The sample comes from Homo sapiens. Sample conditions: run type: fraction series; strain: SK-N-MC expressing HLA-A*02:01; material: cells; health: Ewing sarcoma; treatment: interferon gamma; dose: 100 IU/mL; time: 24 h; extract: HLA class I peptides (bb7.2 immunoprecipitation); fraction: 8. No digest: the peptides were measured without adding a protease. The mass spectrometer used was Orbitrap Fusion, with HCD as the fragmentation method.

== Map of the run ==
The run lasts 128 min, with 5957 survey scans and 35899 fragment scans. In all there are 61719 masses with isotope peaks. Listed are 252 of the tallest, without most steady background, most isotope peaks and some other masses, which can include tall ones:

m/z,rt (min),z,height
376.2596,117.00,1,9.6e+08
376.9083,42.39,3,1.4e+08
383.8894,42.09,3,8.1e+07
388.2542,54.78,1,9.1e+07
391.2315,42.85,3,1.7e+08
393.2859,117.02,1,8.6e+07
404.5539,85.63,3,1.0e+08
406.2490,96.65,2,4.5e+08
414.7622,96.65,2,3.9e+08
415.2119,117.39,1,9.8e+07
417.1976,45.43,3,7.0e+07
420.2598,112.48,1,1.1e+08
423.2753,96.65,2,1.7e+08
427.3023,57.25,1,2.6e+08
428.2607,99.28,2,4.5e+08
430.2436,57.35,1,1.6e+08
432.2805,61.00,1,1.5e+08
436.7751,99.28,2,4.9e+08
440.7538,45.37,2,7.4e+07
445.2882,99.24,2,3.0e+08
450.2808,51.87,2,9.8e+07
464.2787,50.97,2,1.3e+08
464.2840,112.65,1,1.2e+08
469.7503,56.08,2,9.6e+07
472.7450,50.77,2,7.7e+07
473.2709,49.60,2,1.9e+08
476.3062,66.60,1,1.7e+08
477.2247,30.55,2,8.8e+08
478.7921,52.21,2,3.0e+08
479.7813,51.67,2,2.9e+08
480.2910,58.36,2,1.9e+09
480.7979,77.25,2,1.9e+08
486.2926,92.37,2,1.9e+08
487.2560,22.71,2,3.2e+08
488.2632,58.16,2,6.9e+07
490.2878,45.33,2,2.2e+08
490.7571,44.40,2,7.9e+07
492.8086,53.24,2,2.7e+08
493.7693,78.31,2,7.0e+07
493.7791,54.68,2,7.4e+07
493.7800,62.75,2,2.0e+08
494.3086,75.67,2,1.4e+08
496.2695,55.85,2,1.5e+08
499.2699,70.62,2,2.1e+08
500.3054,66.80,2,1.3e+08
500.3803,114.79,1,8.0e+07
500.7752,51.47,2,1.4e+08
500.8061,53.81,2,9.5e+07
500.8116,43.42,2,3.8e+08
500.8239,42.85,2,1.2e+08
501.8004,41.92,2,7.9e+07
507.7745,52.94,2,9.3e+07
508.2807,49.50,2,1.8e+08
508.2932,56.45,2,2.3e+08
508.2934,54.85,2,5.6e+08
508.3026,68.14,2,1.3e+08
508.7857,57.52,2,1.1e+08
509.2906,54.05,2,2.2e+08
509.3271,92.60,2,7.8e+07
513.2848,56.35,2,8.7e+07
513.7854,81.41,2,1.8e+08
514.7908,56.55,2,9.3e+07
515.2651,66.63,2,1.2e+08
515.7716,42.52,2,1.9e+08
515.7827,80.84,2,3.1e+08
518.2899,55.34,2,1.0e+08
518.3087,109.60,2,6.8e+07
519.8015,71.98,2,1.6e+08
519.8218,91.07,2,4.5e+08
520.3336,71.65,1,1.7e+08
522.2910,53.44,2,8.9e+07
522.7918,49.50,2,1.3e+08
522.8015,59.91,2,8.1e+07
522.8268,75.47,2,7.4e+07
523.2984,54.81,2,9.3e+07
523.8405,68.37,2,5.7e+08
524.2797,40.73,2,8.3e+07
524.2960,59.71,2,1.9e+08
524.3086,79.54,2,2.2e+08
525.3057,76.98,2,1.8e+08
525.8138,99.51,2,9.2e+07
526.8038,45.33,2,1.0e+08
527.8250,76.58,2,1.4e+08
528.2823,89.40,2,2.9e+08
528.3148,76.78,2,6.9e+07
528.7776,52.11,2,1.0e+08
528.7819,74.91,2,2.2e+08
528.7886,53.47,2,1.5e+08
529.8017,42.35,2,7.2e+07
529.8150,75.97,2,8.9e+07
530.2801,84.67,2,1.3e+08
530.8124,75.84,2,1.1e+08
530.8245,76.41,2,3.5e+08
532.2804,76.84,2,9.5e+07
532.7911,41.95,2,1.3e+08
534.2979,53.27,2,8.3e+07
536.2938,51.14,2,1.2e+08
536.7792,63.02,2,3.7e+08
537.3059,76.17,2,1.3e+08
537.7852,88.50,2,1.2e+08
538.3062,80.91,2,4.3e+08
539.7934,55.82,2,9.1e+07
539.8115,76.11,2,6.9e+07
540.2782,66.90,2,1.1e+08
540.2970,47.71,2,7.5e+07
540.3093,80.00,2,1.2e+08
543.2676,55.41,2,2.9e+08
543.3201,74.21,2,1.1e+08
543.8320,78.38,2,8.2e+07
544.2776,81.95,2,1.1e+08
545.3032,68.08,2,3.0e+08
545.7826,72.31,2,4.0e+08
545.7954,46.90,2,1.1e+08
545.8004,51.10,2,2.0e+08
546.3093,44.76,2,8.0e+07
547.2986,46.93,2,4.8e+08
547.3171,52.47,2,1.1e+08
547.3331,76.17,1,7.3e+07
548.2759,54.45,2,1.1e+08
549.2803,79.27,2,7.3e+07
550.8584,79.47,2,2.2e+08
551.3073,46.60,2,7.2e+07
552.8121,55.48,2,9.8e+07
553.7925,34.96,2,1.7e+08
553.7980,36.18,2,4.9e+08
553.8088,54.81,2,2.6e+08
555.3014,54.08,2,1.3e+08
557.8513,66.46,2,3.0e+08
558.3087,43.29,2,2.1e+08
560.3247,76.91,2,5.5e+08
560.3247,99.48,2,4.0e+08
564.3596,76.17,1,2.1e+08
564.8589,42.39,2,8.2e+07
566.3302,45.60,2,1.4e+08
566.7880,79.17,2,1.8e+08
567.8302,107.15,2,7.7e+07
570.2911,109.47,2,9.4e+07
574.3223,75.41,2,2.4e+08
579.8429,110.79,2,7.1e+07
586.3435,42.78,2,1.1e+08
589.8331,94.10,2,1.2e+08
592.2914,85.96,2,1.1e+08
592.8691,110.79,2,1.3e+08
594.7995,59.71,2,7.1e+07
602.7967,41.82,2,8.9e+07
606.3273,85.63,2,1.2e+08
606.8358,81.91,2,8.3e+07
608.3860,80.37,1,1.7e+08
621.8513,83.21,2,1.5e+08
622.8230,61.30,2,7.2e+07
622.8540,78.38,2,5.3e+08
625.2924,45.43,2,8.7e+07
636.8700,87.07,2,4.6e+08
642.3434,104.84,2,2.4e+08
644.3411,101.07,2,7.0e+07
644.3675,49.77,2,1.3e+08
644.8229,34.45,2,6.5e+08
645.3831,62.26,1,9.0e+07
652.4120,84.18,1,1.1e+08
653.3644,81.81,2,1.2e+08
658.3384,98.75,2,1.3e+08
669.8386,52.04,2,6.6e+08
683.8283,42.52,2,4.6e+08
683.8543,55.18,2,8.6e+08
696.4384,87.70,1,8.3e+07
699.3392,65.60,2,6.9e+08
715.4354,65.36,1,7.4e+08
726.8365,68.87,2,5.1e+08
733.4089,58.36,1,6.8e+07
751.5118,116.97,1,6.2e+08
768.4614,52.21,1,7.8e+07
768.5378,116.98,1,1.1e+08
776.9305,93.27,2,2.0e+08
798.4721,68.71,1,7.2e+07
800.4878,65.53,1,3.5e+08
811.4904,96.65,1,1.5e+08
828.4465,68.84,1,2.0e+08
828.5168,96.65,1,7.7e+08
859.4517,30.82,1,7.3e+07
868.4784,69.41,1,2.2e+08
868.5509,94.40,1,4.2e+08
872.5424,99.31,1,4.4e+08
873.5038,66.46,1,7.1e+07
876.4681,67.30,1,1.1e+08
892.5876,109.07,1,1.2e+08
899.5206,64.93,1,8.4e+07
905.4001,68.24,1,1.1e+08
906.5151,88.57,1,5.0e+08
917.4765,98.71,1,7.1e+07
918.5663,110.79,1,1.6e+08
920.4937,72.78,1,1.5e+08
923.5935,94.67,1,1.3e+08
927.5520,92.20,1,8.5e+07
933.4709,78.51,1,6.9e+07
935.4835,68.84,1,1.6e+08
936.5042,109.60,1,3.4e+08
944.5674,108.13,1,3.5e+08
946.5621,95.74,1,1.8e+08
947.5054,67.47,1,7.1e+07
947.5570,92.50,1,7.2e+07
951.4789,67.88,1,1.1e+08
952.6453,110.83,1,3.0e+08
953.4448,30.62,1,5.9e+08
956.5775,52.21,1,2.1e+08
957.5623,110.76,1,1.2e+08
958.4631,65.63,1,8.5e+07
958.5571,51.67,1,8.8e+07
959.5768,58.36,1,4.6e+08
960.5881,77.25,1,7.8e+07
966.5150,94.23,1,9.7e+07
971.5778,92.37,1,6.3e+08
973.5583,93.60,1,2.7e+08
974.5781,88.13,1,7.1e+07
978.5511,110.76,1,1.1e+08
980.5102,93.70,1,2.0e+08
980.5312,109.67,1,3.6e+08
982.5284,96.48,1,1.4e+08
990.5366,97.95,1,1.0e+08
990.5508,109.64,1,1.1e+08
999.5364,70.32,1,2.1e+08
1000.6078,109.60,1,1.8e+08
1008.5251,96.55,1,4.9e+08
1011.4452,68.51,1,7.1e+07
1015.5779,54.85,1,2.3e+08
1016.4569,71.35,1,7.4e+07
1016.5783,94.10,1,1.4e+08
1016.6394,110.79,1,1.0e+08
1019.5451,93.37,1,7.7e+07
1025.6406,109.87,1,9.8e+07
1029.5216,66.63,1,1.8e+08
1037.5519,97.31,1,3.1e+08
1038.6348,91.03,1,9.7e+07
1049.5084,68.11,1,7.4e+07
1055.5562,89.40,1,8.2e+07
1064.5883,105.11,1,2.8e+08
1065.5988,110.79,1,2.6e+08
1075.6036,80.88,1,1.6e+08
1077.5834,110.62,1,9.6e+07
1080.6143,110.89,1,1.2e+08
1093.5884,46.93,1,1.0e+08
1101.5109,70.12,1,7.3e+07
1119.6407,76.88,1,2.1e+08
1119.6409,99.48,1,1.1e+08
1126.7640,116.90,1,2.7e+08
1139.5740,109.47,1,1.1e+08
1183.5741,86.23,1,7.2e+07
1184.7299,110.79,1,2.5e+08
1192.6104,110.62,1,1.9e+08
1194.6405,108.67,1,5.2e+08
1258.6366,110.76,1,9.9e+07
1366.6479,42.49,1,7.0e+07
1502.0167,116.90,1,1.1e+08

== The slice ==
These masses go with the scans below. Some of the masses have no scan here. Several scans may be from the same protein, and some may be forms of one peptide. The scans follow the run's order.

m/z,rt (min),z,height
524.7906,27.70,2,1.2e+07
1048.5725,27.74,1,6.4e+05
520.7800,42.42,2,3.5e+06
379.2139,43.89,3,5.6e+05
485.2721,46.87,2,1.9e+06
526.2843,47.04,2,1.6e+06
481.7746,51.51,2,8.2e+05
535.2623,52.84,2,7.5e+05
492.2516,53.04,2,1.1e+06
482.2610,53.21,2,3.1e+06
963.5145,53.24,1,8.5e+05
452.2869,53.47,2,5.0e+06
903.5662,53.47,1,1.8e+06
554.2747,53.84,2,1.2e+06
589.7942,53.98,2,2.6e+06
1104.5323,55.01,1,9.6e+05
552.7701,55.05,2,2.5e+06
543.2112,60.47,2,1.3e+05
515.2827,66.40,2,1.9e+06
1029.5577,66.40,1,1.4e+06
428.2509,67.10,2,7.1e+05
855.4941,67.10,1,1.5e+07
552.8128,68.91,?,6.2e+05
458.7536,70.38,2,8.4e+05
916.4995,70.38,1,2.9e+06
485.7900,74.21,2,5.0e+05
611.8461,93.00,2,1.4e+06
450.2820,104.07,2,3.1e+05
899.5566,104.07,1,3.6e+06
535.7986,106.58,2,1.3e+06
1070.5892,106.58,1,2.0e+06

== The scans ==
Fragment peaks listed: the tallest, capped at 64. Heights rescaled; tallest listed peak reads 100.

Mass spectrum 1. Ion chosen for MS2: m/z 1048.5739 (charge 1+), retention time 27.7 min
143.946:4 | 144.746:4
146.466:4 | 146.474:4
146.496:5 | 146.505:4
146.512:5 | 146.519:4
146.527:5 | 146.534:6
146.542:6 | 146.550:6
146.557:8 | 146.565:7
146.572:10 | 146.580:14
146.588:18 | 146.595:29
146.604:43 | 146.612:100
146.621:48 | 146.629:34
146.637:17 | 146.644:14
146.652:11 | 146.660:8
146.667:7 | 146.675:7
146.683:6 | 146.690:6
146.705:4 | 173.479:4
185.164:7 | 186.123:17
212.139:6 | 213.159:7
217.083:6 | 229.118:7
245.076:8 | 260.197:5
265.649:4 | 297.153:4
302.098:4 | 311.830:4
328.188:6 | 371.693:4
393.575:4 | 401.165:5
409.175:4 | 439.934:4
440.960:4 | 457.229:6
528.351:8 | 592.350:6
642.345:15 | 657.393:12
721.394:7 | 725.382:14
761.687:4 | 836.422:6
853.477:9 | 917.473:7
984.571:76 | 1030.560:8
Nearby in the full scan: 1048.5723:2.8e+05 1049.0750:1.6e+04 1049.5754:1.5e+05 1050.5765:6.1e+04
Candidate peptides:
  VLDEGKM[Oxidation]KL | 90%
Source protein: Small ribosomal subunit protein uS4 (RPS9, P46781)
What each peak is: a_2 at 185.16; b_2 at 213.16; y_2 at 260.20; b_3 at 328.19; b_4 at 457.23; y_5-CH4SO at 528.35; y_5 at 592.35; b_6 at 642.35; y_6-CH4SO at 657.39; y_6 at 721.39; b_7-CH4SO at 725.38; y_7 at 836.42; b_8-CH4SO at 853.48; b_8 at 917.47; parent-CH4SO at 984.57; parent-H2O at 1030.56

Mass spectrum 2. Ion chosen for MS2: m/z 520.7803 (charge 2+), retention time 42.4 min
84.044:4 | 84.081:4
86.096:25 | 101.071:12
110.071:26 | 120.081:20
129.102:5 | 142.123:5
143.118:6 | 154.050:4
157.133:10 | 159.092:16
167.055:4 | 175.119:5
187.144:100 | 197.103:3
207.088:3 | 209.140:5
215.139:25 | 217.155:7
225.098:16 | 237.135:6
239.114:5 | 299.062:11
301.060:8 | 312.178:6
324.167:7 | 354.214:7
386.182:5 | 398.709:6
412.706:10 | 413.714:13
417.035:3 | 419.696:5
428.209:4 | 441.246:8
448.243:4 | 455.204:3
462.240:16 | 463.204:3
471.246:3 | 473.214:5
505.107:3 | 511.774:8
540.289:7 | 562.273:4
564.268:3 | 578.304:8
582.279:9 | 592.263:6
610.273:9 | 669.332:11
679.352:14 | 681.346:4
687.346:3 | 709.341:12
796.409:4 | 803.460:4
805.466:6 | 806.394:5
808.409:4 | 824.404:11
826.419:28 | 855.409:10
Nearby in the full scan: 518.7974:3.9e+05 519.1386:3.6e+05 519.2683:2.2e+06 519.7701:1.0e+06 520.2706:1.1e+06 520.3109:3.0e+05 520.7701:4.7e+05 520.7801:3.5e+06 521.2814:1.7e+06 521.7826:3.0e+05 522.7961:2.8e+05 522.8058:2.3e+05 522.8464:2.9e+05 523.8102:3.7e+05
Candidate peptides:
  TLFTHSHVV | 99%
Source protein: Serine/threonine-protein kinase 36 (STK36, Q9NRP7)
What each peak is: immonium L/I at 86.10; immonium H at 110.07; immonium F at 120.08; a_2 at 187.14; internal HS-CO at 197.10; internal HS-H2O at 207.09; internal HV-CO at 209.14; b_2 at 215.14; y_2 at 217.16; internal HS at 225.10; internal HV at 237.14; internal TH at 239.11; internal SHV at 324.17; y_3 at 354.21; internal FTH at 386.18; b_7^2 at 412.71; y_7^2 at 413.71; y_4 at 441.25; b_8^2 at 462.24; internal THSH at 463.20; internal FTHS at 473.21; parent-H2O^2 at 511.77; y_5 at 578.30; b_6-H2O at 669.33; y_6 at 679.35; b_6 at 687.35; a_7 at 796.41; b_7-H2O at 806.39; y_7-H2O at 808.41; b_7 at 824.40; y_7 at 826.42

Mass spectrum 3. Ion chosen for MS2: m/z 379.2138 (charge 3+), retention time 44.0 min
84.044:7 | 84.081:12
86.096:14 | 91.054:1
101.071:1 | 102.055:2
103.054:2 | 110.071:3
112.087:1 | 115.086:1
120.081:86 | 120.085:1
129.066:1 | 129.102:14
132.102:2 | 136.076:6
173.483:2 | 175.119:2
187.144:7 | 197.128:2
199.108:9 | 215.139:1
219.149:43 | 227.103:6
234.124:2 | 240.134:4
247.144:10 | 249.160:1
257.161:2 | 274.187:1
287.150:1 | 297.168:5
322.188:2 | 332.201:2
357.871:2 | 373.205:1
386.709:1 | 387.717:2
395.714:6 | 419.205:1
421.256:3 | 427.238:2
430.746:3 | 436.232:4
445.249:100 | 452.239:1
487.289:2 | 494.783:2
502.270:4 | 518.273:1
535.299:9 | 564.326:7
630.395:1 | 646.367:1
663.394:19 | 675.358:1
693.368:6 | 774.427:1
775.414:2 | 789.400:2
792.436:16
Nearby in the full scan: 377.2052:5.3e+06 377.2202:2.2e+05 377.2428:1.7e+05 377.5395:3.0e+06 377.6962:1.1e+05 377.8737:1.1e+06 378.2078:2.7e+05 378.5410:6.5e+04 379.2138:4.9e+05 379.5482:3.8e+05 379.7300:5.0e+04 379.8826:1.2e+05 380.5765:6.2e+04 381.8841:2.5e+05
Candidate peptides:
  FVPEKNFRV | 99%
Source protein: Thyroid hormone receptor-associated protein 3 (THRAP3, Q9Y2W1)
What each peak is: immonium E-H2O at 84.04; immonium K-NH3 at 84.08; immonium E at 102.06; immonium R-NH3 at 112.09; immonium F at 120.08; internal VP at 197.13; internal PE-CO at 199.11; a_2 at 219.15; internal PE at 227.10; b_2 at 247.14; y_2-NH3 at 257.16; y_2 at 274.19; y_7^3 at 297.17; y_5^2 at 332.20; y_6-H2O^2 at 387.72; y_3 at 421.26; y_7^2 at 445.25; y_8^2 at 494.78; y_4-NH3 at 518.27; y_4 at 535.30; y_5-NH3 at 646.37; y_5 at 663.39; y_6-H2O at 774.43; y_6-NH3 at 775.41; y_6 at 792.44

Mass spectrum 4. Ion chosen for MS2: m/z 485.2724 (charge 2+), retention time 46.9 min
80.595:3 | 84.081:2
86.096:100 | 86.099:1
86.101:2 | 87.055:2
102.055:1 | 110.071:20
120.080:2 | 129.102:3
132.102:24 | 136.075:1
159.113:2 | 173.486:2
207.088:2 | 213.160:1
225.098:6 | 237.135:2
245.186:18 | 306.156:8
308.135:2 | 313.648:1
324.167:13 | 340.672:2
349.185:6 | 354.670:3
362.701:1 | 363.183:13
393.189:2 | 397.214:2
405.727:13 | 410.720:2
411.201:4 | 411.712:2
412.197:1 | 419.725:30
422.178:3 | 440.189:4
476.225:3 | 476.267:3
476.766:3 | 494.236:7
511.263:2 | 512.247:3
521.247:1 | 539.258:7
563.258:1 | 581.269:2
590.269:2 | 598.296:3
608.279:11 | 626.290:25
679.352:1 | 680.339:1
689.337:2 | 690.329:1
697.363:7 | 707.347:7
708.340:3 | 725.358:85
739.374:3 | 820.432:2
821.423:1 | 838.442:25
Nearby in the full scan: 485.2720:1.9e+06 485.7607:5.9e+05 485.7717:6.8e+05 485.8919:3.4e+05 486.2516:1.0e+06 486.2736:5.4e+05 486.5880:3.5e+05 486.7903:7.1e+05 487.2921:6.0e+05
Candidate peptides:
  SVHSTNVLL | 90%
Source protein: Transcription regulator protein BACH1 (BACH1, O14867)
What each peak is: immonium L/I at 86.10; immonium N at 87.06; immonium H at 110.07; y_1 at 132.10; a_2 at 159.11; internal HS-H2O at 207.09; internal VL at 213.16; internal HS at 225.10; internal VH at 237.14; y_2 at 245.19; b_3-H2O at 306.16; b_6^2 at 313.65; b_3 at 324.17; b_7-NH3^2 at 354.67; b_7^2 at 363.18; b_4-H2O at 393.19; b_8-H2O^2 at 410.72; b_4 at 411.20; b_8^2 at 419.73; internal HSTN at 440.19; parent-H2O^2 at 476.27; b_5-H2O at 494.24; b_5 at 512.25; a_6 at 598.30; b_6-H2O at 608.28; b_6 at 626.29; a_7 at 697.36; b_7-H2O at 707.35; b_7 at 725.36; b_8-H2O at 820.43; b_8-NH3 at 821.42; b_8 at 838.44

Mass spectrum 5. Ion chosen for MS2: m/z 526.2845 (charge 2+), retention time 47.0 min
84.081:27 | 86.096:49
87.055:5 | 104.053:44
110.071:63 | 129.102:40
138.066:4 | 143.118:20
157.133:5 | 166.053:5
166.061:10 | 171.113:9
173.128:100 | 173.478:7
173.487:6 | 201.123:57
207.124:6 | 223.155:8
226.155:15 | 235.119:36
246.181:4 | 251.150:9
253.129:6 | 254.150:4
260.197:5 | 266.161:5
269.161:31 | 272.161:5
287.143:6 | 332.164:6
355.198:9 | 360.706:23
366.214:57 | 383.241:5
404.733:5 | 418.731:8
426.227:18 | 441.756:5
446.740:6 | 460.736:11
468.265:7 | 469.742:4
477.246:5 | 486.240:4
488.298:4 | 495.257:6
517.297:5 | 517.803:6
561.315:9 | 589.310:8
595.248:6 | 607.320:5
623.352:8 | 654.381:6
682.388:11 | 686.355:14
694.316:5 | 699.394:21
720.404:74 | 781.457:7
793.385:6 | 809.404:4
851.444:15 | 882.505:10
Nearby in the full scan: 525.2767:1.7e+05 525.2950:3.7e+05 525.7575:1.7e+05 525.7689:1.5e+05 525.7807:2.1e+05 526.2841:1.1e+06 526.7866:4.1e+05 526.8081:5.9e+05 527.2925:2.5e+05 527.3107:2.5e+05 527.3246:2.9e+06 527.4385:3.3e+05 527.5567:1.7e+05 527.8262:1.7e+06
Candidate peptides:
  SLMPKEPHI | 99%
Source protein: FACT complex subunit SPT16 (SUPT16H, Q9Y5B9)
What each peak is: immonium K-NH3 at 84.08; immonium L/I at 86.10; immonium M at 104.05; immonium H at 110.07; a_2 at 173.13; b_2 at 201.12; internal PH-CO at 207.12; internal PK at 226.16; internal PH at 235.12; y_2-H2O at 251.15; y_2 at 269.16; b_3 at 332.16; internal PKE at 355.20; y_6^2 at 360.71; y_3 at 366.21; y_7^2 at 426.23; b_8^2 at 460.74; y_4-H2O at 477.25; internal MPKE at 486.24; y_4 at 495.26; internal PKEPH at 589.31; y_5 at 623.35; b_6 at 686.36; y_6 at 720.40; y_7 at 851.44

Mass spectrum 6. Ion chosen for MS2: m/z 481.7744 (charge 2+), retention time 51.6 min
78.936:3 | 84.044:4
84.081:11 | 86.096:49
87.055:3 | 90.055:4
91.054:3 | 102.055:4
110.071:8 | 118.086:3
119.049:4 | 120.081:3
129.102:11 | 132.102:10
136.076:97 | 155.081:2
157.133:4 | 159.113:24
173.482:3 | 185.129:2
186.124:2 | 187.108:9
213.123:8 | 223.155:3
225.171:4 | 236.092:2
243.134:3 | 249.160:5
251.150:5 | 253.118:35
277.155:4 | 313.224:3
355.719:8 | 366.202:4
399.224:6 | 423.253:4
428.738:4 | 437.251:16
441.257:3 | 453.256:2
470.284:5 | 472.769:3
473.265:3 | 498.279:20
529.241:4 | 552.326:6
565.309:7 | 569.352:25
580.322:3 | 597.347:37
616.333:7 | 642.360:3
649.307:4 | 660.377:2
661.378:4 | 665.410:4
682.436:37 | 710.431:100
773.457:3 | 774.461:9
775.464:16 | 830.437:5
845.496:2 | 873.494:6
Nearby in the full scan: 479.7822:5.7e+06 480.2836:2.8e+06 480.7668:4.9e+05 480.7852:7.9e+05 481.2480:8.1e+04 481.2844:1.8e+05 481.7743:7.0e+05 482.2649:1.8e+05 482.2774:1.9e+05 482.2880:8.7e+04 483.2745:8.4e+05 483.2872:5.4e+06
Candidate peptides:
  RLGNGVLYA | 99%
Source protein: Insulin-like growth factor 1 receptor (IGF1R, P08069)
What each peak is: immonium L/I at 86.10; immonium N at 87.06; y_1 at 90.06; immonium Y at 136.08; internal LY-CO at 249.16; y_2 at 253.12; internal LY at 277.16; b_7^2 at 355.72; y_3 at 366.20; b_8-NH3^2 at 428.74; b_8^2 at 437.25; b_4 at 441.26; a_5 at 470.28; parent-H2O^2 at 472.77; parent-NH3^2 at 473.27; b_5 at 498.28; a_6 at 569.35; b_6-NH3 at 580.32; b_6 at 597.35; a_7 at 682.44; b_7 at 710.43; a_8 at 845.50; b_8 at 873.49

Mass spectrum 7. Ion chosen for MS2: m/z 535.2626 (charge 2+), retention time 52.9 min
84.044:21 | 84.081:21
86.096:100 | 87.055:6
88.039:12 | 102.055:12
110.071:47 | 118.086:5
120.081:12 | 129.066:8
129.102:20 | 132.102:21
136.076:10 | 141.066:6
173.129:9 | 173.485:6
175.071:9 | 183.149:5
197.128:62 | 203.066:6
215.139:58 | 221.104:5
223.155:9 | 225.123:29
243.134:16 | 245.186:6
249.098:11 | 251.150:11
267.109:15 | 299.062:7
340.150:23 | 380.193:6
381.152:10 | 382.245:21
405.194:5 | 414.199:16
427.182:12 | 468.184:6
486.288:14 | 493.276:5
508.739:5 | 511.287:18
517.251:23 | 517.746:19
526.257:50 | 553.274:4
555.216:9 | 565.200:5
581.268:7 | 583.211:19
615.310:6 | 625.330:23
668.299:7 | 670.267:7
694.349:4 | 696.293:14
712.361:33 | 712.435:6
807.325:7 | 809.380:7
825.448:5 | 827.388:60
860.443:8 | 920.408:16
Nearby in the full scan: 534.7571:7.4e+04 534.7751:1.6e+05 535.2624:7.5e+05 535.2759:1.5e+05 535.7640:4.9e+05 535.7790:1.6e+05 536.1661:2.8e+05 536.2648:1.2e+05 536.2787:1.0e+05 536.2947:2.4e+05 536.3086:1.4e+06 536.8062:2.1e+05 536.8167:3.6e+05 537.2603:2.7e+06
Candidate peptides:
  ELDSNEHLL | 99%
Source protein: Homeobox and leucine zipper protein Homez (HOMEZ, Q8IX15)
What each peak is: immonium E-H2O at 84.04; immonium L/I at 86.10; immonium N at 87.06; immonium D at 88.04; a_1 at 102.06; immonium H at 110.07; y_1 at 132.10; internal DS-CO at 175.07; internal DS at 203.07; a_2 at 215.14; internal HL-CO at 223.16; b_2-H2O at 225.12; b_2 at 243.13; y_2 at 245.19; internal EH-H2O at 249.10; internal HL at 251.15; internal EH at 267.11; b_3-H2O at 340.15; internal EHL at 380.19; internal NEH at 381.15; y_3 at 382.25; y_7-H2O^2 at 405.19; y_7^2 at 414.20; b_4-H2O at 427.18; internal SNEH at 468.18; y_4-H2O at 493.28; y_4 at 511.29; parent-H2O^2 at 526.26; y_5 at 625.33; b_6-H2O at 670.27; y_6-H2O at 694.35; y_6 at 712.36; b_7-H2O at 807.33; y_7-H2O at 809.38; y_7 at 827.39; b_8-H2O at 920.41

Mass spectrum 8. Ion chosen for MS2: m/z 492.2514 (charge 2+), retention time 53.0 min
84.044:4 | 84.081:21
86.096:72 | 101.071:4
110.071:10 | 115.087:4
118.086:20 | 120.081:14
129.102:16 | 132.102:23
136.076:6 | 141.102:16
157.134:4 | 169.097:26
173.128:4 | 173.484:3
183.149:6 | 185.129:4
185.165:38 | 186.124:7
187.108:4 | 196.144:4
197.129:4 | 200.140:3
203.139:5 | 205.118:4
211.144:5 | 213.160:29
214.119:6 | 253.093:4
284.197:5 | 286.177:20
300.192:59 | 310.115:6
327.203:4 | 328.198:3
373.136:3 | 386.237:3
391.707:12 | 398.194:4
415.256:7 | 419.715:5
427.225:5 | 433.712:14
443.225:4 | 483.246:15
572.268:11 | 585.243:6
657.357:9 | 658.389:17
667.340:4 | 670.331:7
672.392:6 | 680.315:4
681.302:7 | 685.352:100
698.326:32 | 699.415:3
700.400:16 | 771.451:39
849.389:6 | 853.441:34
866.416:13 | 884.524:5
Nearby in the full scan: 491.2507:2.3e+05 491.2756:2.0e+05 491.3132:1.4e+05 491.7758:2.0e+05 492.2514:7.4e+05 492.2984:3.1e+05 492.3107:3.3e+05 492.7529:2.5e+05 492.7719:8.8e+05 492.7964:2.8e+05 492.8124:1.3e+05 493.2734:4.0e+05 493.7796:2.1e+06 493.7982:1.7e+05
Candidate peptides:
  FQDHGLPAV | 50%
Source protein: USP6 N-terminal-like protein (USP6NL, Q92738), if the peptide is right
What each peak is: immonium Q-NH3 at 84.04; immonium L/I at 86.10; immonium Q at 101.07; immonium H at 110.07; y_1 at 118.09; immonium F at 120.08; y_3 at 286.18; internal DHG at 310.12; b_7^2 at 398.19; b_8^2 at 433.71; parent-H2O^2 at 483.25; b_5 at 585.24; a_6 at 670.33; b_6-H2O at 680.32; b_6-NH3 at 681.30; b_6 at 698.33; b_8-NH3 at 849.39; b_8 at 866.42

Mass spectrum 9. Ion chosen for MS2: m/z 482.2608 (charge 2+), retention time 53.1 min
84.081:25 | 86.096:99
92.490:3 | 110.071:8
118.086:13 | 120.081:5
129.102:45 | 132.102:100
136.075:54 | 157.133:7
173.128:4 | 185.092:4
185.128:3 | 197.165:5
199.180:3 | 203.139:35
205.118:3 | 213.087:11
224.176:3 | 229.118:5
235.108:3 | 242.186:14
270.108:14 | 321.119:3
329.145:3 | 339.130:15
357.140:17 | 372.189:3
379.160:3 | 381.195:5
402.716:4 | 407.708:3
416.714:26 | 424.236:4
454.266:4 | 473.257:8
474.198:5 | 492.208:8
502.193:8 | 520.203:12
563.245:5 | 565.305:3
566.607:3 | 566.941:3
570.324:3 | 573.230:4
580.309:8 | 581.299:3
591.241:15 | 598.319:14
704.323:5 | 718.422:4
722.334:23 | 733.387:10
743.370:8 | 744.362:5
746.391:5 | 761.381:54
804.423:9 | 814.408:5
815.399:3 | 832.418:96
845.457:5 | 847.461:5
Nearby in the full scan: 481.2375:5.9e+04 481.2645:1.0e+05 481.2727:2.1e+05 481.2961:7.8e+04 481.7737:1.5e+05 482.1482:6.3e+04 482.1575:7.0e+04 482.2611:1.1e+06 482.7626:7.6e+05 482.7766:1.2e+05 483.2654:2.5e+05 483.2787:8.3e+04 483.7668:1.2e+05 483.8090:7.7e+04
Candidate peptides:
  KLPDGSYAL | 99%
Source protein: A disintegrin and metalloproteinase with thrombospondin motifs 4 (ADAMTS4, O75173)
What each peak is: immonium K-NH3 at 84.08; immonium L/I at 86.10; y_1 at 132.10; immonium Y at 136.08; internal PD-CO at 185.09; y_2-H2O at 185.13; y_2 at 203.14; internal PD at 213.09; b_2-H2O at 224.18; internal YA at 235.11; b_2 at 242.19; internal PDG at 270.11; internal PDGS at 357.14; b_7-H2O^2 at 372.19; internal GSYA at 379.16; b_7^2 at 381.20; b_8-H2O^2 at 407.71; b_8^2 at 416.71; b_4 at 454.27; parent-H2O^2 at 473.26; internal PDGSY at 520.20; a_6 at 570.32; b_6-H2O at 580.31; internal PDGSYA at 591.24; b_6 at 598.32; y_7-H2O at 704.32; y_7 at 722.33; a_7 at 733.39; b_7-H2O at 743.37; b_7-NH3 at 744.36; b_7 at 761.38; a_8 at 804.42; b_8-H2O at 814.41; b_8-NH3 at 815.40; b_8 at 832.42

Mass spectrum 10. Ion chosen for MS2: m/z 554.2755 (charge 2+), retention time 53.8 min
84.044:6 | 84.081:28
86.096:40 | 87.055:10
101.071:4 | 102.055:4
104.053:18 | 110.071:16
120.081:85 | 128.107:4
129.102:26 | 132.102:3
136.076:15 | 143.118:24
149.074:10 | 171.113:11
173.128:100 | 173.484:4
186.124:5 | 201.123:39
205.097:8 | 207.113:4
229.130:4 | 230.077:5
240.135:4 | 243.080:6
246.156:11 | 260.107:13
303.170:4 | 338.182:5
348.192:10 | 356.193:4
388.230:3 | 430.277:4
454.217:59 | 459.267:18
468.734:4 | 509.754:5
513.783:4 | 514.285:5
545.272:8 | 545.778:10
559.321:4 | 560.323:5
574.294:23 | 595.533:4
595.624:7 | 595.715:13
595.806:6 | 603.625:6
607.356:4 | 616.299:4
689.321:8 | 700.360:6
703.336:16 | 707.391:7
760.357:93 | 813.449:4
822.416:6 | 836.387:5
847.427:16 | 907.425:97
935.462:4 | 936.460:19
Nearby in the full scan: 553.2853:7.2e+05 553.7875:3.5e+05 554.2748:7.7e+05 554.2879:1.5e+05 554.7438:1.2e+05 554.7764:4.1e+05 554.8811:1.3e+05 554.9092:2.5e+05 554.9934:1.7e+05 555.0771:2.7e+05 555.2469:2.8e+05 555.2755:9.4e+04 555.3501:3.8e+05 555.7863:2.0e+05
Candidate peptides:
  SLFGEDNVRA | 99%
Source protein: BRI3-binding protein (BRI3BP, Q8WY22)
What each peak is: immonium E-H2O at 84.04; immonium L/I at 86.10; immonium N at 87.06; immonium E at 102.06; immonium F at 120.08; a_2 at 173.13; b_2 at 201.12; internal FG at 205.10; y_2-NH3 at 229.13; internal DN at 230.08; y_2 at 246.16; b_3 at 348.19; y_8^2 at 454.22; y_4 at 459.27; b_9^2 at 509.75; parent-H2O^2 at 545.27; parent-H2O^2 13C at 545.78; y_5 at 574.29; y_6 at 703.34; y_7 at 760.36; y_8 at 907.43

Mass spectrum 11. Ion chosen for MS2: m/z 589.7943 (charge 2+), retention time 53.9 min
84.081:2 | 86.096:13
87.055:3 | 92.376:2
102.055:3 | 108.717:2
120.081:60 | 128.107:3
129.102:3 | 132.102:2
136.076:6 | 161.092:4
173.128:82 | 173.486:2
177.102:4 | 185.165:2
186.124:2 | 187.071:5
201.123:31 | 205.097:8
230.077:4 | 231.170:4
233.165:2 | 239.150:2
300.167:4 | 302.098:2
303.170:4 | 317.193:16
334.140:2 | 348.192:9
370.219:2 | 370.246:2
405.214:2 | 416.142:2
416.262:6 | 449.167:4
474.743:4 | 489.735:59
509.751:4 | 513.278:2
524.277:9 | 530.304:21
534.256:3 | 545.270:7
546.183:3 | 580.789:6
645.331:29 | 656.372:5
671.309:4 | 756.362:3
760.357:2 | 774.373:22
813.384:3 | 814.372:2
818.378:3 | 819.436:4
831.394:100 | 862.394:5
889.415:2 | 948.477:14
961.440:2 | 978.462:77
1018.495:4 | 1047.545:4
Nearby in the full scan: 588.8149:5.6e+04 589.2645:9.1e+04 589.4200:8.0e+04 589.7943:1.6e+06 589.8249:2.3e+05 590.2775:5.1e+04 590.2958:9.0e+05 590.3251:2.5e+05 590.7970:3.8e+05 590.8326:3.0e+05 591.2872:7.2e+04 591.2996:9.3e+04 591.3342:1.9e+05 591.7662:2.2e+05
Against scan 10, this peptide measures about 71.04 Da heavier. The peaks in common include scan 10's b_2, b_3 and b_9^2. Moved by the same mass: that scan's y_2 to 317.19 (y_3 here), y_4 to 530.30 (y_5 here), y_5 to 645.33 (y_6 here), y_6 to 774.37 (y_7 here), y_7 to 831.39 (y_8 here).
Candidate peptides:
  SLFGEDNVRAA | 99%
Source protein: BRI3-binding protein (BRI3BP, Q8WY22)
What each peak is: immonium L/I at 86.10; immonium N at 87.06; immonium E at 102.06; immonium F at 120.08; y_2 at 161.09; a_2 at 173.13; internal FG-CO at 177.10; internal GE at 187.07; b_2 at 201.12; internal FG at 205.10; internal DN at 230.08; y_3-NH3 at 300.17; internal GED at 302.10; y_3 at 317.19; internal FGE at 334.14; b_3 at 348.19; internal NVR at 370.22; b_4 at 405.21; internal GEDN at 416.14; y_4 at 416.26; internal FGED at 449.17; y_9^2 at 489.74; b_9^2 at 509.75; y_5-NH3 at 513.28; y_5 at 530.30; b_5 at 534.26; b_10^2 at 545.27; parent-H2O^2 at 580.79; y_6 at 645.33; y_7-H2O at 756.36; y_7 at 774.37; y_8-H2O at 813.38; y_8-NH3 at 814.37; y_8 at 831.39; b_8 at 862.39; y_9-NH3 at 961.44; y_9 at 978.46; b_9 at 1018.50

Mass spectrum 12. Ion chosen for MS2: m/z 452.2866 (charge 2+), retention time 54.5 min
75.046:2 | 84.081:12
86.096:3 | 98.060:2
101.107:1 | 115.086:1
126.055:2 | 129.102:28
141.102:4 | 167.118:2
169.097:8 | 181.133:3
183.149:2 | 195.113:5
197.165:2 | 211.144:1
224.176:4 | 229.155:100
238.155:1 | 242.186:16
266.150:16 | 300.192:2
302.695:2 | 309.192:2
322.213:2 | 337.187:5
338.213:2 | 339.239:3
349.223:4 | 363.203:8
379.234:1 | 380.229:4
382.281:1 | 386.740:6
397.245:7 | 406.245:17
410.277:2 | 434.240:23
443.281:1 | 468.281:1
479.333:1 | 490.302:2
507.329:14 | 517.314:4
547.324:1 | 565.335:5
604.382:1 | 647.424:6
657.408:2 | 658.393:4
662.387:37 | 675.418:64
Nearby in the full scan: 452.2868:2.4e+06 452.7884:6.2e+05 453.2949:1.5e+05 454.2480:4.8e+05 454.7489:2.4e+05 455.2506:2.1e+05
Candidate peptides:
  KLPPAPAPL | 99%
Source protein: Cyclic AMP-dependent transcription factor ATF-5 (ATF5, Q9Y2D1)
What each peak is: immonium K-NH3 at 84.08; immonium L/I at 86.10; a_1 at 101.11; internal PA-CO at 141.10; internal PP-CO at 167.12; internal PA at 169.10; internal PP at 195.11; y_2-H2O at 211.14; b_2-H2O at 224.18; y_2 at 229.16; b_2 at 242.19; internal PPA at 266.15; y_3 at 300.19; b_6^2 at 302.70; b_3-NH3 at 322.21; internal PAPA at 337.19; b_7^2 at 338.21; b_3 at 339.24; internal PPAP at 363.20; y_4-H2O at 379.23; b_8^2 at 386.74; y_4 at 397.25; internal PPAPA at 434.24; parent-H2O^2 at 443.28; y_5 at 468.28; a_5 at 479.33; b_5-NH3 at 490.30; b_5 at 507.33; y_6 at 565.34; b_6 at 604.38; a_7 at 647.42; b_7-H2O at 657.41; b_7-NH3 at 658.39; y_7 at 662.39; b_7 at 675.42

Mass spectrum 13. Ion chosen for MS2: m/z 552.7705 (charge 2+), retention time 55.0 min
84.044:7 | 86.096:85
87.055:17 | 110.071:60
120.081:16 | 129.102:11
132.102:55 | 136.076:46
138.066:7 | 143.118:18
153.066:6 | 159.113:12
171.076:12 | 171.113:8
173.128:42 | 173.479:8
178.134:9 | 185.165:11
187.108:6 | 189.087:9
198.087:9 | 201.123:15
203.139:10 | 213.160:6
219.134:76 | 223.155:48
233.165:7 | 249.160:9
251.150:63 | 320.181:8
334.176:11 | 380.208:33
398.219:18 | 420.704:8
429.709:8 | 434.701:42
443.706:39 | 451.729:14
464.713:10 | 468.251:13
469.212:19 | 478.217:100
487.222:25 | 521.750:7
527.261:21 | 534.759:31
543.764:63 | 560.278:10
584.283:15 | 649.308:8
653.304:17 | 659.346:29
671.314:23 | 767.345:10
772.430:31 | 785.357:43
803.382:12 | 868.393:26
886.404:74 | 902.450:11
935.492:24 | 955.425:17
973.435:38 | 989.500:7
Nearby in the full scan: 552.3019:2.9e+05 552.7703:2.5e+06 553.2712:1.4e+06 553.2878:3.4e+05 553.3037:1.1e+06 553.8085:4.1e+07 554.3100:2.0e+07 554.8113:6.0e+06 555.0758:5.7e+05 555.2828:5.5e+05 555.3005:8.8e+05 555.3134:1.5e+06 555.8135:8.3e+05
Candidate peptides:
  HLFEGSNTSL | 99%
Source protein: Leucine-rich repeat serine/threonine-protein kinase 2 (LRRK2, Q5S007)
What each peak is: immonium E-H2O at 84.04; immonium L/I at 86.10; immonium N at 87.06; immonium H at 110.07; immonium F at 120.08; y_1 at 132.10; internal TS-H2O at 171.08; internal TS at 189.09; y_2-H2O at 201.12; y_2 at 219.13; a_2 at 223.16; b_2 at 251.15; y_3 at 320.18; b_3-H2O at 380.21; b_3 at 398.22; b_8-H2O^2 at 434.70; b_8^2 at 443.71; b_9-H2O^2 at 478.22; b_9^2 at 487.22; b_4 at 527.26; parent-H2O^2 at 543.76; b_5 at 584.28; b_6-H2O at 653.30; b_6 at 671.31; b_7-H2O at 767.35; b_7 at 785.36; b_8-H2O at 868.39; b_8 at 886.40; b_9-H2O at 955.43; b_9 at 973.44

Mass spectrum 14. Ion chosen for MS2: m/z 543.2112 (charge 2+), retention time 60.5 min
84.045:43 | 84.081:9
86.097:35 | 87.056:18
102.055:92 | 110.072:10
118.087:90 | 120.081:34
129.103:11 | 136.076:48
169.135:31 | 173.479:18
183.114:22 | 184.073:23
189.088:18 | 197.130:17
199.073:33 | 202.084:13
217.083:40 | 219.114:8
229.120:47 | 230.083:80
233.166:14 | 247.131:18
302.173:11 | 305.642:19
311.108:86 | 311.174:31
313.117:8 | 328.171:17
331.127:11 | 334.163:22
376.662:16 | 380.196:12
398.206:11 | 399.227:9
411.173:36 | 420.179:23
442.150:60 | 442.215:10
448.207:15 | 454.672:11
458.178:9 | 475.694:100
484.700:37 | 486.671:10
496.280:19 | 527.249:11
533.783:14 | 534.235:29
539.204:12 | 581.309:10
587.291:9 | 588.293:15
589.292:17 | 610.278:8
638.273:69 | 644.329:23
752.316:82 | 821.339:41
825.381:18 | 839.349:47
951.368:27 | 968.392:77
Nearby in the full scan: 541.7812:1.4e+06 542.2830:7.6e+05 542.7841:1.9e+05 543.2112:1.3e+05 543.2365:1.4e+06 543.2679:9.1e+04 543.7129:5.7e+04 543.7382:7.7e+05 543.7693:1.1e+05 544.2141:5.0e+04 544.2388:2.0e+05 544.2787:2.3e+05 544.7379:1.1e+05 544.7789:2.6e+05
Candidate peptides: not identified
Part of the spectrum fits: YM[Oxidation]MPVNSEV [z=2] - y_1 at 118.09; y_2 at 247.13; b_2 at 311.11; y_3 at 334.16; b_3 at 442.15; y_4 at 448.21; y_6 at 644.33; b_6 at 752.32

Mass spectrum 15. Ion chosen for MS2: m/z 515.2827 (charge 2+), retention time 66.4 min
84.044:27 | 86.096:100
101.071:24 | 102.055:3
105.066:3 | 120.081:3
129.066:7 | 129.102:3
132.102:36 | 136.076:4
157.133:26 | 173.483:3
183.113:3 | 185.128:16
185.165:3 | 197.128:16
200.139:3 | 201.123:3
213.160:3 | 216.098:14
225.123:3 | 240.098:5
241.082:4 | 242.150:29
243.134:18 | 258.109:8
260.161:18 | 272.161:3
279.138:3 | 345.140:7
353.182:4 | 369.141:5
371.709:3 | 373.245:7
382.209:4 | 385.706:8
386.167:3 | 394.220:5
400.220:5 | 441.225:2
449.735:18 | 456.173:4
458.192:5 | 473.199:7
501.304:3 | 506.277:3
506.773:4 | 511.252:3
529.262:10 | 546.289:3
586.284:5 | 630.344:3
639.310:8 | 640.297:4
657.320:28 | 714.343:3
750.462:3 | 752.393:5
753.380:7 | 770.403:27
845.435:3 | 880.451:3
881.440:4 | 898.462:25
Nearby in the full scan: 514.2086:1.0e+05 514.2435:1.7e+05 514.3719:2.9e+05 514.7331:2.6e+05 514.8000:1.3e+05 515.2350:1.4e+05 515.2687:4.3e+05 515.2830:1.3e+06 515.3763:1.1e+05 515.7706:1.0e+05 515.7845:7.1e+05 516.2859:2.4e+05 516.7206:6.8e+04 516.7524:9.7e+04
Candidate peptides:
  ALSQEQIQI | 99%
Source protein: Transcription regulator protein BACH1 (BACH1, O14867)
What each peak is: immonium E-H2O at 84.04; immonium L/I at 86.10; immonium Q at 101.07; immonium E at 102.06; y_1 at 132.10; a_2 at 157.13; internal LS-H2O at 183.11; b_2 at 185.13; internal LS at 201.12; internal SQ at 216.10; internal QE-H2O at 240.10; y_2-H2O at 242.15; y_2-NH3 at 243.13; internal QE at 258.11; y_2 at 260.16; b_3 at 272.16; internal SQE at 345.14; y_3 at 373.25; b_4-H2O at 382.21; internal QEQ at 386.17; b_4 at 400.22; internal SQEQ at 473.20; y_4 at 501.30; parent-H2O^2 at 506.28; parent-NH3^2 at 506.77; b_5-H2O at 511.25; b_5 at 529.26; y_5 at 630.34; b_6-H2O at 639.31; b_6-NH3 at 640.30; b_6 at 657.32; b_7-H2O at 752.39; b_7-NH3 at 753.38; b_7 at 770.40; y_7 at 845.44; b_8-H2O at 880.45; b_8-NH3 at 881.44; b_8 at 898.46

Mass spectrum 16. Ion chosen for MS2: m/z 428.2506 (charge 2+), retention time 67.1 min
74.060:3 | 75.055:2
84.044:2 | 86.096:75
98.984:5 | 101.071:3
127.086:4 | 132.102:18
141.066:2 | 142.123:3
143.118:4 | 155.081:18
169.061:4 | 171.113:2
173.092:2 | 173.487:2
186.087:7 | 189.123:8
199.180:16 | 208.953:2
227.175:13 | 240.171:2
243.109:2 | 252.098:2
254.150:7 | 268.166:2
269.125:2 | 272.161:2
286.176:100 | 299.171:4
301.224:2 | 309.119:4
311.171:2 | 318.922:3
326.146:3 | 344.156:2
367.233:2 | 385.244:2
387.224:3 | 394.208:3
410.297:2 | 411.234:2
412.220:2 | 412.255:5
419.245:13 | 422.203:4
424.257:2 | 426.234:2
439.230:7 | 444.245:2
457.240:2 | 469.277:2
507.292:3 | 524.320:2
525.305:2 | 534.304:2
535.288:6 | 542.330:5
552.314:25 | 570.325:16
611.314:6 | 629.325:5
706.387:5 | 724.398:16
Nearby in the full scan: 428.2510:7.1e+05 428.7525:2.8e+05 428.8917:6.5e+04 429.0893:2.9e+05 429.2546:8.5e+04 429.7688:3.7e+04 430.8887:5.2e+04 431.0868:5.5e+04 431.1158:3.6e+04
Candidate peptides:
  ILGQGTPGL | 99%
Source protein: Zinc finger protein 268 (ZNF268, Q14587)
What each peak is: immonium T at 74.06; immonium Q-NH3 at 84.04; immonium L/I at 86.10; immonium Q at 101.07; internal PG-CO at 127.09; y_1 at 132.10; internal PG at 155.08; y_2-H2O at 171.11; internal GQ at 186.09; y_2 at 189.12; a_2 at 199.18; b_2 at 227.18; internal GQG at 243.11; y_3-H2O at 268.17; y_3 at 286.18; internal LGQ at 299.17; internal GQGT at 344.16; y_4 at 387.22; b_4 at 412.26; parent-H2O^2 at 419.25; y_5-H2O at 426.23; y_5 at 444.25; b_5 at 469.28; a_6 at 542.33; b_6-H2O at 552.31; b_6 at 570.33; y_7-H2O at 611.31; y_7 at 629.33; b_8-H2O at 706.39; b_8 at 724.40

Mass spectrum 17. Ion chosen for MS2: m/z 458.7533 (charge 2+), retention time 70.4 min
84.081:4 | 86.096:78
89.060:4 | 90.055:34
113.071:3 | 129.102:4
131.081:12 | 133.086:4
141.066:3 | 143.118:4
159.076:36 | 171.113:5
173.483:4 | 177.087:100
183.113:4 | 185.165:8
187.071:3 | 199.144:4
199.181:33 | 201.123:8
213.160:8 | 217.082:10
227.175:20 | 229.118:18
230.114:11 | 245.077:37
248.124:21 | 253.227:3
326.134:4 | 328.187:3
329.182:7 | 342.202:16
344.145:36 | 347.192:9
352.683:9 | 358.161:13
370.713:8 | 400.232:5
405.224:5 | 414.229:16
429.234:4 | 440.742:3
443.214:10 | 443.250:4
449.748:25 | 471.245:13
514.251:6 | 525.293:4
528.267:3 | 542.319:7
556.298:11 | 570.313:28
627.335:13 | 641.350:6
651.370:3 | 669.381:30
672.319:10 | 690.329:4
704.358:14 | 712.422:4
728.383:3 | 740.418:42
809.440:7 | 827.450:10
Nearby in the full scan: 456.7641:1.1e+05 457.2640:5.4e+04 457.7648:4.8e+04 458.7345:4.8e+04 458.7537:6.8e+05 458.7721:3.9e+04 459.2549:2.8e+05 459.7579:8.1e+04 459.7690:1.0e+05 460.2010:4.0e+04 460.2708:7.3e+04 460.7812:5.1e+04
Candidate peptides:
  LLDEVVASA | 99%
Source protein: Vacuolar protein sorting-associated protein 51 homolog (VPS51, Q9UID3)
What each peak is: immonium L/I at 86.10; y_1 at 90.06; internal VA-CO at 143.12; y_2-H2O at 159.08; internal VA at 171.11; y_2 at 177.09; internal VV at 199.14; a_2 at 199.18; internal LD-CO at 201.12; internal DE-CO at 217.08; b_2 at 227.18; internal LD at 229.12; y_3-H2O at 230.11; internal DE at 245.08; y_3 at 248.12; internal DEV-H2O at 326.13; internal EVV at 328.19; y_4-H2O at 329.18; b_3 at 342.20; internal DEV at 344.15; y_4 at 347.19; internal LDE at 358.16; internal DEVV at 443.21; a_4 at 443.25; parent-H2O^2 at 449.75; b_4 at 471.25; a_5 at 542.32; b_5 at 570.31; b_6-H2O at 651.37; b_6 at 669.38; y_7-H2O at 672.32; y_7 at 690.33; a_7 at 712.42; b_7 at 740.42; b_8-H2O at 809.44; b_8 at 827.45

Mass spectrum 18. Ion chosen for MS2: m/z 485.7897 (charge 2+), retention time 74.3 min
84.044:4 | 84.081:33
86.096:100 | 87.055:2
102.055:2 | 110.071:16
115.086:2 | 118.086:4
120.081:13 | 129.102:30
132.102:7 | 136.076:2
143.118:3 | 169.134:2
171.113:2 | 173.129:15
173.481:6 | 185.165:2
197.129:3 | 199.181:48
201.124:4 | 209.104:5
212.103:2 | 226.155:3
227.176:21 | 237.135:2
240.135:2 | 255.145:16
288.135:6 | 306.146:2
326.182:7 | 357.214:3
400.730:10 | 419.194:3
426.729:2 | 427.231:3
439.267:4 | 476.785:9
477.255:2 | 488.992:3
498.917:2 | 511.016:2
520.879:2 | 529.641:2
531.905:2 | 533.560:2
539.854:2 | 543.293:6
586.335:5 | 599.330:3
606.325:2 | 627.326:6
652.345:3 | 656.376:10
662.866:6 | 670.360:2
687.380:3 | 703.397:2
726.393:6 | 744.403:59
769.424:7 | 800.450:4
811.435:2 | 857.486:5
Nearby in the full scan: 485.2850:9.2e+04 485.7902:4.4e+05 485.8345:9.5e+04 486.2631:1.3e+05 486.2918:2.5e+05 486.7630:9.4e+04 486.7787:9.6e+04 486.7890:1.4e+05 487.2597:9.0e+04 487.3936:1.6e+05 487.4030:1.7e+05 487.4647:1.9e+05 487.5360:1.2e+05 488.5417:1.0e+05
Candidate peptides:
  LIGTFIAHV | 99%
Source protein: Transmembrane protein 64 (TMEM64, Q6YI46)
What each peak is: immonium L/I at 86.10; immonium H at 110.07; y_1 at 118.09; immonium F at 120.08; internal IG-CO at 143.12; internal IG at 171.11; a_2 at 199.18; internal AH at 209.10; b_2 at 227.18; y_2-H2O at 237.14; y_2 at 255.15; internal GTF-H2O at 288.14; internal GTF at 306.15; y_3 at 326.18; y_4 at 439.27; parent-H2O^2 at 476.79; y_5 at 586.34; y_6 at 687.38; y_7-H2O at 726.39; y_7 at 744.40; y_8 at 857.49
Another precursor seems to contribute: KLWDIPNSKEIL [z=3] - y_1 at 132.10; b_4 at 543.29; b_5 at 656.38; y_6 at 703.40; y_7 at 800.45

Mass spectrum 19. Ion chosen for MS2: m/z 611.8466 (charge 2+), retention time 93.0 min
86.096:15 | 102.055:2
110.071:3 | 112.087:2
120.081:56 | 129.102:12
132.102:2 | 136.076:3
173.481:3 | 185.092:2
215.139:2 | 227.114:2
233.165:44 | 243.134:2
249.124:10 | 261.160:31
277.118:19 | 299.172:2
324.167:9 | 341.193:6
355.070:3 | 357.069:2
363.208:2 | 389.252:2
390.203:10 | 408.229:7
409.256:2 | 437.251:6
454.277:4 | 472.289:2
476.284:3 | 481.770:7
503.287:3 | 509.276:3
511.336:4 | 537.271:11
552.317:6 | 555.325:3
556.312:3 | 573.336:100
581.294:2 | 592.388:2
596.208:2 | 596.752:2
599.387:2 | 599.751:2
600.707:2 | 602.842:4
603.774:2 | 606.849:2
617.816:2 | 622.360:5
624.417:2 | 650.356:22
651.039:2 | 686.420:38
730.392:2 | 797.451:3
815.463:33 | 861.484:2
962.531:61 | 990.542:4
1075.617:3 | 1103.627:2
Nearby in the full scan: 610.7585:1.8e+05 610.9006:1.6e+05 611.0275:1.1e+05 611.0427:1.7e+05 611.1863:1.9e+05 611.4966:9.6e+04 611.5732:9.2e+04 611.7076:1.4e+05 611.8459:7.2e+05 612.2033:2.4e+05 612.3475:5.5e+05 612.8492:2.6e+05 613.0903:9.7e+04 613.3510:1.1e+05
Candidate peptides:
  FLFELPSRLT | 99%
Source protein: Vacuolar protein sorting-associated protein 51 homolog (VPS51, Q9UID3)
What each peak is: immonium L/I at 86.10; y_1-H2O at 102.06; immonium R-NH3 at 112.09; immonium F at 120.08; internal PS at 185.09; y_2-H2O at 215.14; a_2 at 233.17; internal EL at 243.13; internal FE-CO at 249.12; b_2 at 261.16; internal FE at 277.12; internal PSR at 341.19; y_3 at 389.25; internal LFE at 390.20; b_3 at 408.23; internal LPSR at 454.28; y_4 at 476.28; y_8^2 at 481.77; internal LFEL at 503.29; a_4 at 509.28; b_4 at 537.27; b_9^2 at 552.32; y_5-H2O at 555.33; y_5-NH3 at 556.31; y_5 at 573.34; parent-H2O^2 at 602.84; a_5 at 622.36; b_5 at 650.36; y_6 at 686.42; y_7-H2O at 797.45; y_7 at 815.46; y_8 at 962.53; b_8 at 990.54; y_9 at 1075.62; b_9 at 1103.63

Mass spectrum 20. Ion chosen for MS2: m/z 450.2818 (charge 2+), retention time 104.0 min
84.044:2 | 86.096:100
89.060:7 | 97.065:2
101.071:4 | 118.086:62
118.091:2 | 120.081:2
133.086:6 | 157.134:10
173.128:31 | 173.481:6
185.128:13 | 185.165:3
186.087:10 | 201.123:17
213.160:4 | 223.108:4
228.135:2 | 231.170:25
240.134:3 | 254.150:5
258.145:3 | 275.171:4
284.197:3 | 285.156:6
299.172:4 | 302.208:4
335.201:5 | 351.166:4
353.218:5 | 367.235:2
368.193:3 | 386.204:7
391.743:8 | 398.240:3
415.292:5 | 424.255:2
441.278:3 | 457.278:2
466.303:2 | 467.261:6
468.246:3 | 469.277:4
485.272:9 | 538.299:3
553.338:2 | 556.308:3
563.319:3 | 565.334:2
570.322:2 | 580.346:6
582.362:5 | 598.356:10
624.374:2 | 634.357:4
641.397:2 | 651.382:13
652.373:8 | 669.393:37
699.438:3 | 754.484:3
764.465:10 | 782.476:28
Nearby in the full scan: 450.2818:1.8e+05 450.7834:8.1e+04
Candidate peptides:
  SLGQVLALV | 99%
Source protein: Transmembrane protein 234 (TMEM234, Q8WY98)
What each peak is: immonium Q-NH3 at 84.04; immonium L/I at 86.10; immonium Q at 101.07; y_1 at 118.09; internal LA-CO at 157.13; a_2 at 173.13; internal LA at 185.13; internal GQ at 186.09; b_2 at 201.12; y_2-H2O at 213.16; internal QV at 228.14; y_2 at 231.17; b_3-H2O at 240.13; b_3 at 258.15; y_3-H2O at 284.20; internal GQV at 285.16; internal LGQ at 299.17; y_3 at 302.21; b_4-H2O at 368.19; b_4 at 386.20; internal LGQV at 398.24; y_4 at 415.29; parent-H2O^2 at 441.28; a_5 at 457.28; b_5-H2O at 467.26; b_5-NH3 at 468.25; b_5 at 485.27; b_6-H2O at 580.35; b_6 at 598.36; a_7 at 641.40; b_7-H2O at 651.38; b_7-NH3 at 652.37; b_7 at 669.39; y_7 at 699.44; a_8 at 754.48; b_8-H2O at 764.47; b_8 at 782.48

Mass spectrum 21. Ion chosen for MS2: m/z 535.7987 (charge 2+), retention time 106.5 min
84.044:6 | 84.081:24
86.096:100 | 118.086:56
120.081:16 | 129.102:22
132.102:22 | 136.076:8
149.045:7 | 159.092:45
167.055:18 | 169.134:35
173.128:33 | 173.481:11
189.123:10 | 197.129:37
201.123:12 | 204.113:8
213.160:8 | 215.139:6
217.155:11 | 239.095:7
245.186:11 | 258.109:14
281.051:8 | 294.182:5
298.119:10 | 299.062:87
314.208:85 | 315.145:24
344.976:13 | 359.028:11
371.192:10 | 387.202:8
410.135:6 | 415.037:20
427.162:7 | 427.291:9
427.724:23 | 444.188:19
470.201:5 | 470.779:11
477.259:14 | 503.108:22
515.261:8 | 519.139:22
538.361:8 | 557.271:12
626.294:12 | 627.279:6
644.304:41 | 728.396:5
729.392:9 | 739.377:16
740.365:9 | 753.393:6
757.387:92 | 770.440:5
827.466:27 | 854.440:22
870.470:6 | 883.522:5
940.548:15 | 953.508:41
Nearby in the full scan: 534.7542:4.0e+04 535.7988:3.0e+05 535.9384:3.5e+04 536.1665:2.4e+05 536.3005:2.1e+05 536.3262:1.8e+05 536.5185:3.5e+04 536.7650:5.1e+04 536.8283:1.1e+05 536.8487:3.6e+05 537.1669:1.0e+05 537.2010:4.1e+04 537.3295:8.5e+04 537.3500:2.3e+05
Candidate peptides:
  SLWQEIPVV | 99%
Source protein: Rho guanine nucleotide exchange factor 5 (ARHGEF5, Q12774)
What each peak is: immonium E-H2O at 84.04; immonium L/I at 86.10; y_1 at 118.09; immonium W at 159.09; internal PV-CO at 169.13; a_2 at 173.13; internal PV at 197.13; b_2 at 201.12; y_2 at 217.16; internal QE at 258.11; y_3 at 314.21; internal WQ at 315.15; internal QEI at 371.19; b_3 at 387.20; y_4 at 427.29; internal WQE at 444.19; b_4 at 515.26; internal LWQE at 557.27; b_5-H2O at 626.29; b_5-NH3 at 627.28; b_5 at 644.30; a_6 at 729.39; b_6-H2O at 739.38; b_6-NH3 at 740.37; b_6 at 757.39; b_7 at 854.44; y_7 at 870.47; b_8 at 953.51

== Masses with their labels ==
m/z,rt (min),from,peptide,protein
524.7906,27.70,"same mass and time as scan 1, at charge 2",VLDEGKM[Oxidation]KL,RPS9
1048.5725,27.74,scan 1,VLDEGKM[Oxidation]KL,RPS9
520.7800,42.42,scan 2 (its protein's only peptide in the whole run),TLFTHSHVV,STK36 (rests on one peptide)
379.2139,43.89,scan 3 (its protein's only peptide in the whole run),FVPEKNFRV,THRAP3 (rests on one peptide)
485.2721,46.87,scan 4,SVHSTNVLL,BACH1
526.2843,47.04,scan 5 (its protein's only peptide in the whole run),SLMPKEPHI,SUPT16H (rests on one peptide)
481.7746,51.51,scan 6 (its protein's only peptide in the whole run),RLGNGVLYA,IGF1R (rests on one peptide)
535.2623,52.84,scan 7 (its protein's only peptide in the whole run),ELDSNEHLL,HOMEZ (rests on one peptide)
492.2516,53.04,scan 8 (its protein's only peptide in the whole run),FQDHGLPAV (uncertain),"USP6NL, if the peptide is right (rests on one peptide)"
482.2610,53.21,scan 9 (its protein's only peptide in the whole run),KLPDGSYAL,ADAMTS4 (rests on one peptide)
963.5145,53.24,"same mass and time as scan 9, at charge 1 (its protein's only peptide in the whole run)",KLPDGSYAL,ADAMTS4 (rests on one peptide)
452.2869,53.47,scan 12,KLPPAPAPL,ATF5
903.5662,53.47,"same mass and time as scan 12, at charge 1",KLPPAPAPL,ATF5
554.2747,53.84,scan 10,SLFGEDNVRA,BRI3BP
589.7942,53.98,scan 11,SLFGEDNVRAA,BRI3BP
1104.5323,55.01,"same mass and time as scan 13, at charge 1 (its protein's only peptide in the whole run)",HLFEGSNTSL,LRRK2 (rests on one peptide)
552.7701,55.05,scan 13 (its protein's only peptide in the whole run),HLFEGSNTSL,LRRK2 (rests on one peptide)
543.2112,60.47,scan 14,unlabelled,-
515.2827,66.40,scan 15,ALSQEQIQI,BACH1
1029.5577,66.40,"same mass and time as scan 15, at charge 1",ALSQEQIQI,BACH1
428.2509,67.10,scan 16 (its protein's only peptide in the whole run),ILGQGTPGL,ZNF268 (rests on one peptide)
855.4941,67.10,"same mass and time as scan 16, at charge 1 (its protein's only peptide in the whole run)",ILGQGTPGL,ZNF268 (rests on one peptide)
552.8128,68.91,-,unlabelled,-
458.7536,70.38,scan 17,LLDEVVASA,VPS51
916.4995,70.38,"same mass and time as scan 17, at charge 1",LLDEVVASA,VPS51
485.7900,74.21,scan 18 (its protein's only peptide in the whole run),LIGTFIAHV,TMEM64 (rests on one peptide)
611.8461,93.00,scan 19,FLFELPSRLT,VPS51
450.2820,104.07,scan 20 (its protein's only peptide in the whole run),SLGQVLALV,TMEM234 (rests on one peptide)
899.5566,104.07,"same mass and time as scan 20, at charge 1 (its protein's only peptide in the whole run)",SLGQVLALV,TMEM234 (rests on one peptide)
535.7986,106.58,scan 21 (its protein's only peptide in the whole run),SLWQEIPVV,ARHGEF5 (rests on one peptide)
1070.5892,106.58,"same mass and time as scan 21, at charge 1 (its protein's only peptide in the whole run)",SLWQEIPVV,ARHGEF5 (rests on one peptide)

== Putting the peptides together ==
- Scans 4 and 15: 2 peptides of Transcription regulator protein BACH1 (BACH1, O14867). These scans cover residues 14-22 and 629-637 of its 736 residues.
- Scans 10 and 11: 2 peptides of BRI3-binding protein (BRI3BP, Q8WY22). These scans cover residues 59-69 of its 251 residues.
- Scans 17 and 19: 2 peptides of Vacuolar protein sorting-associated protein 51 homolog (VPS51, Q9UID3). These scans cover residues 179-188 and 752-760 of its 782 residues.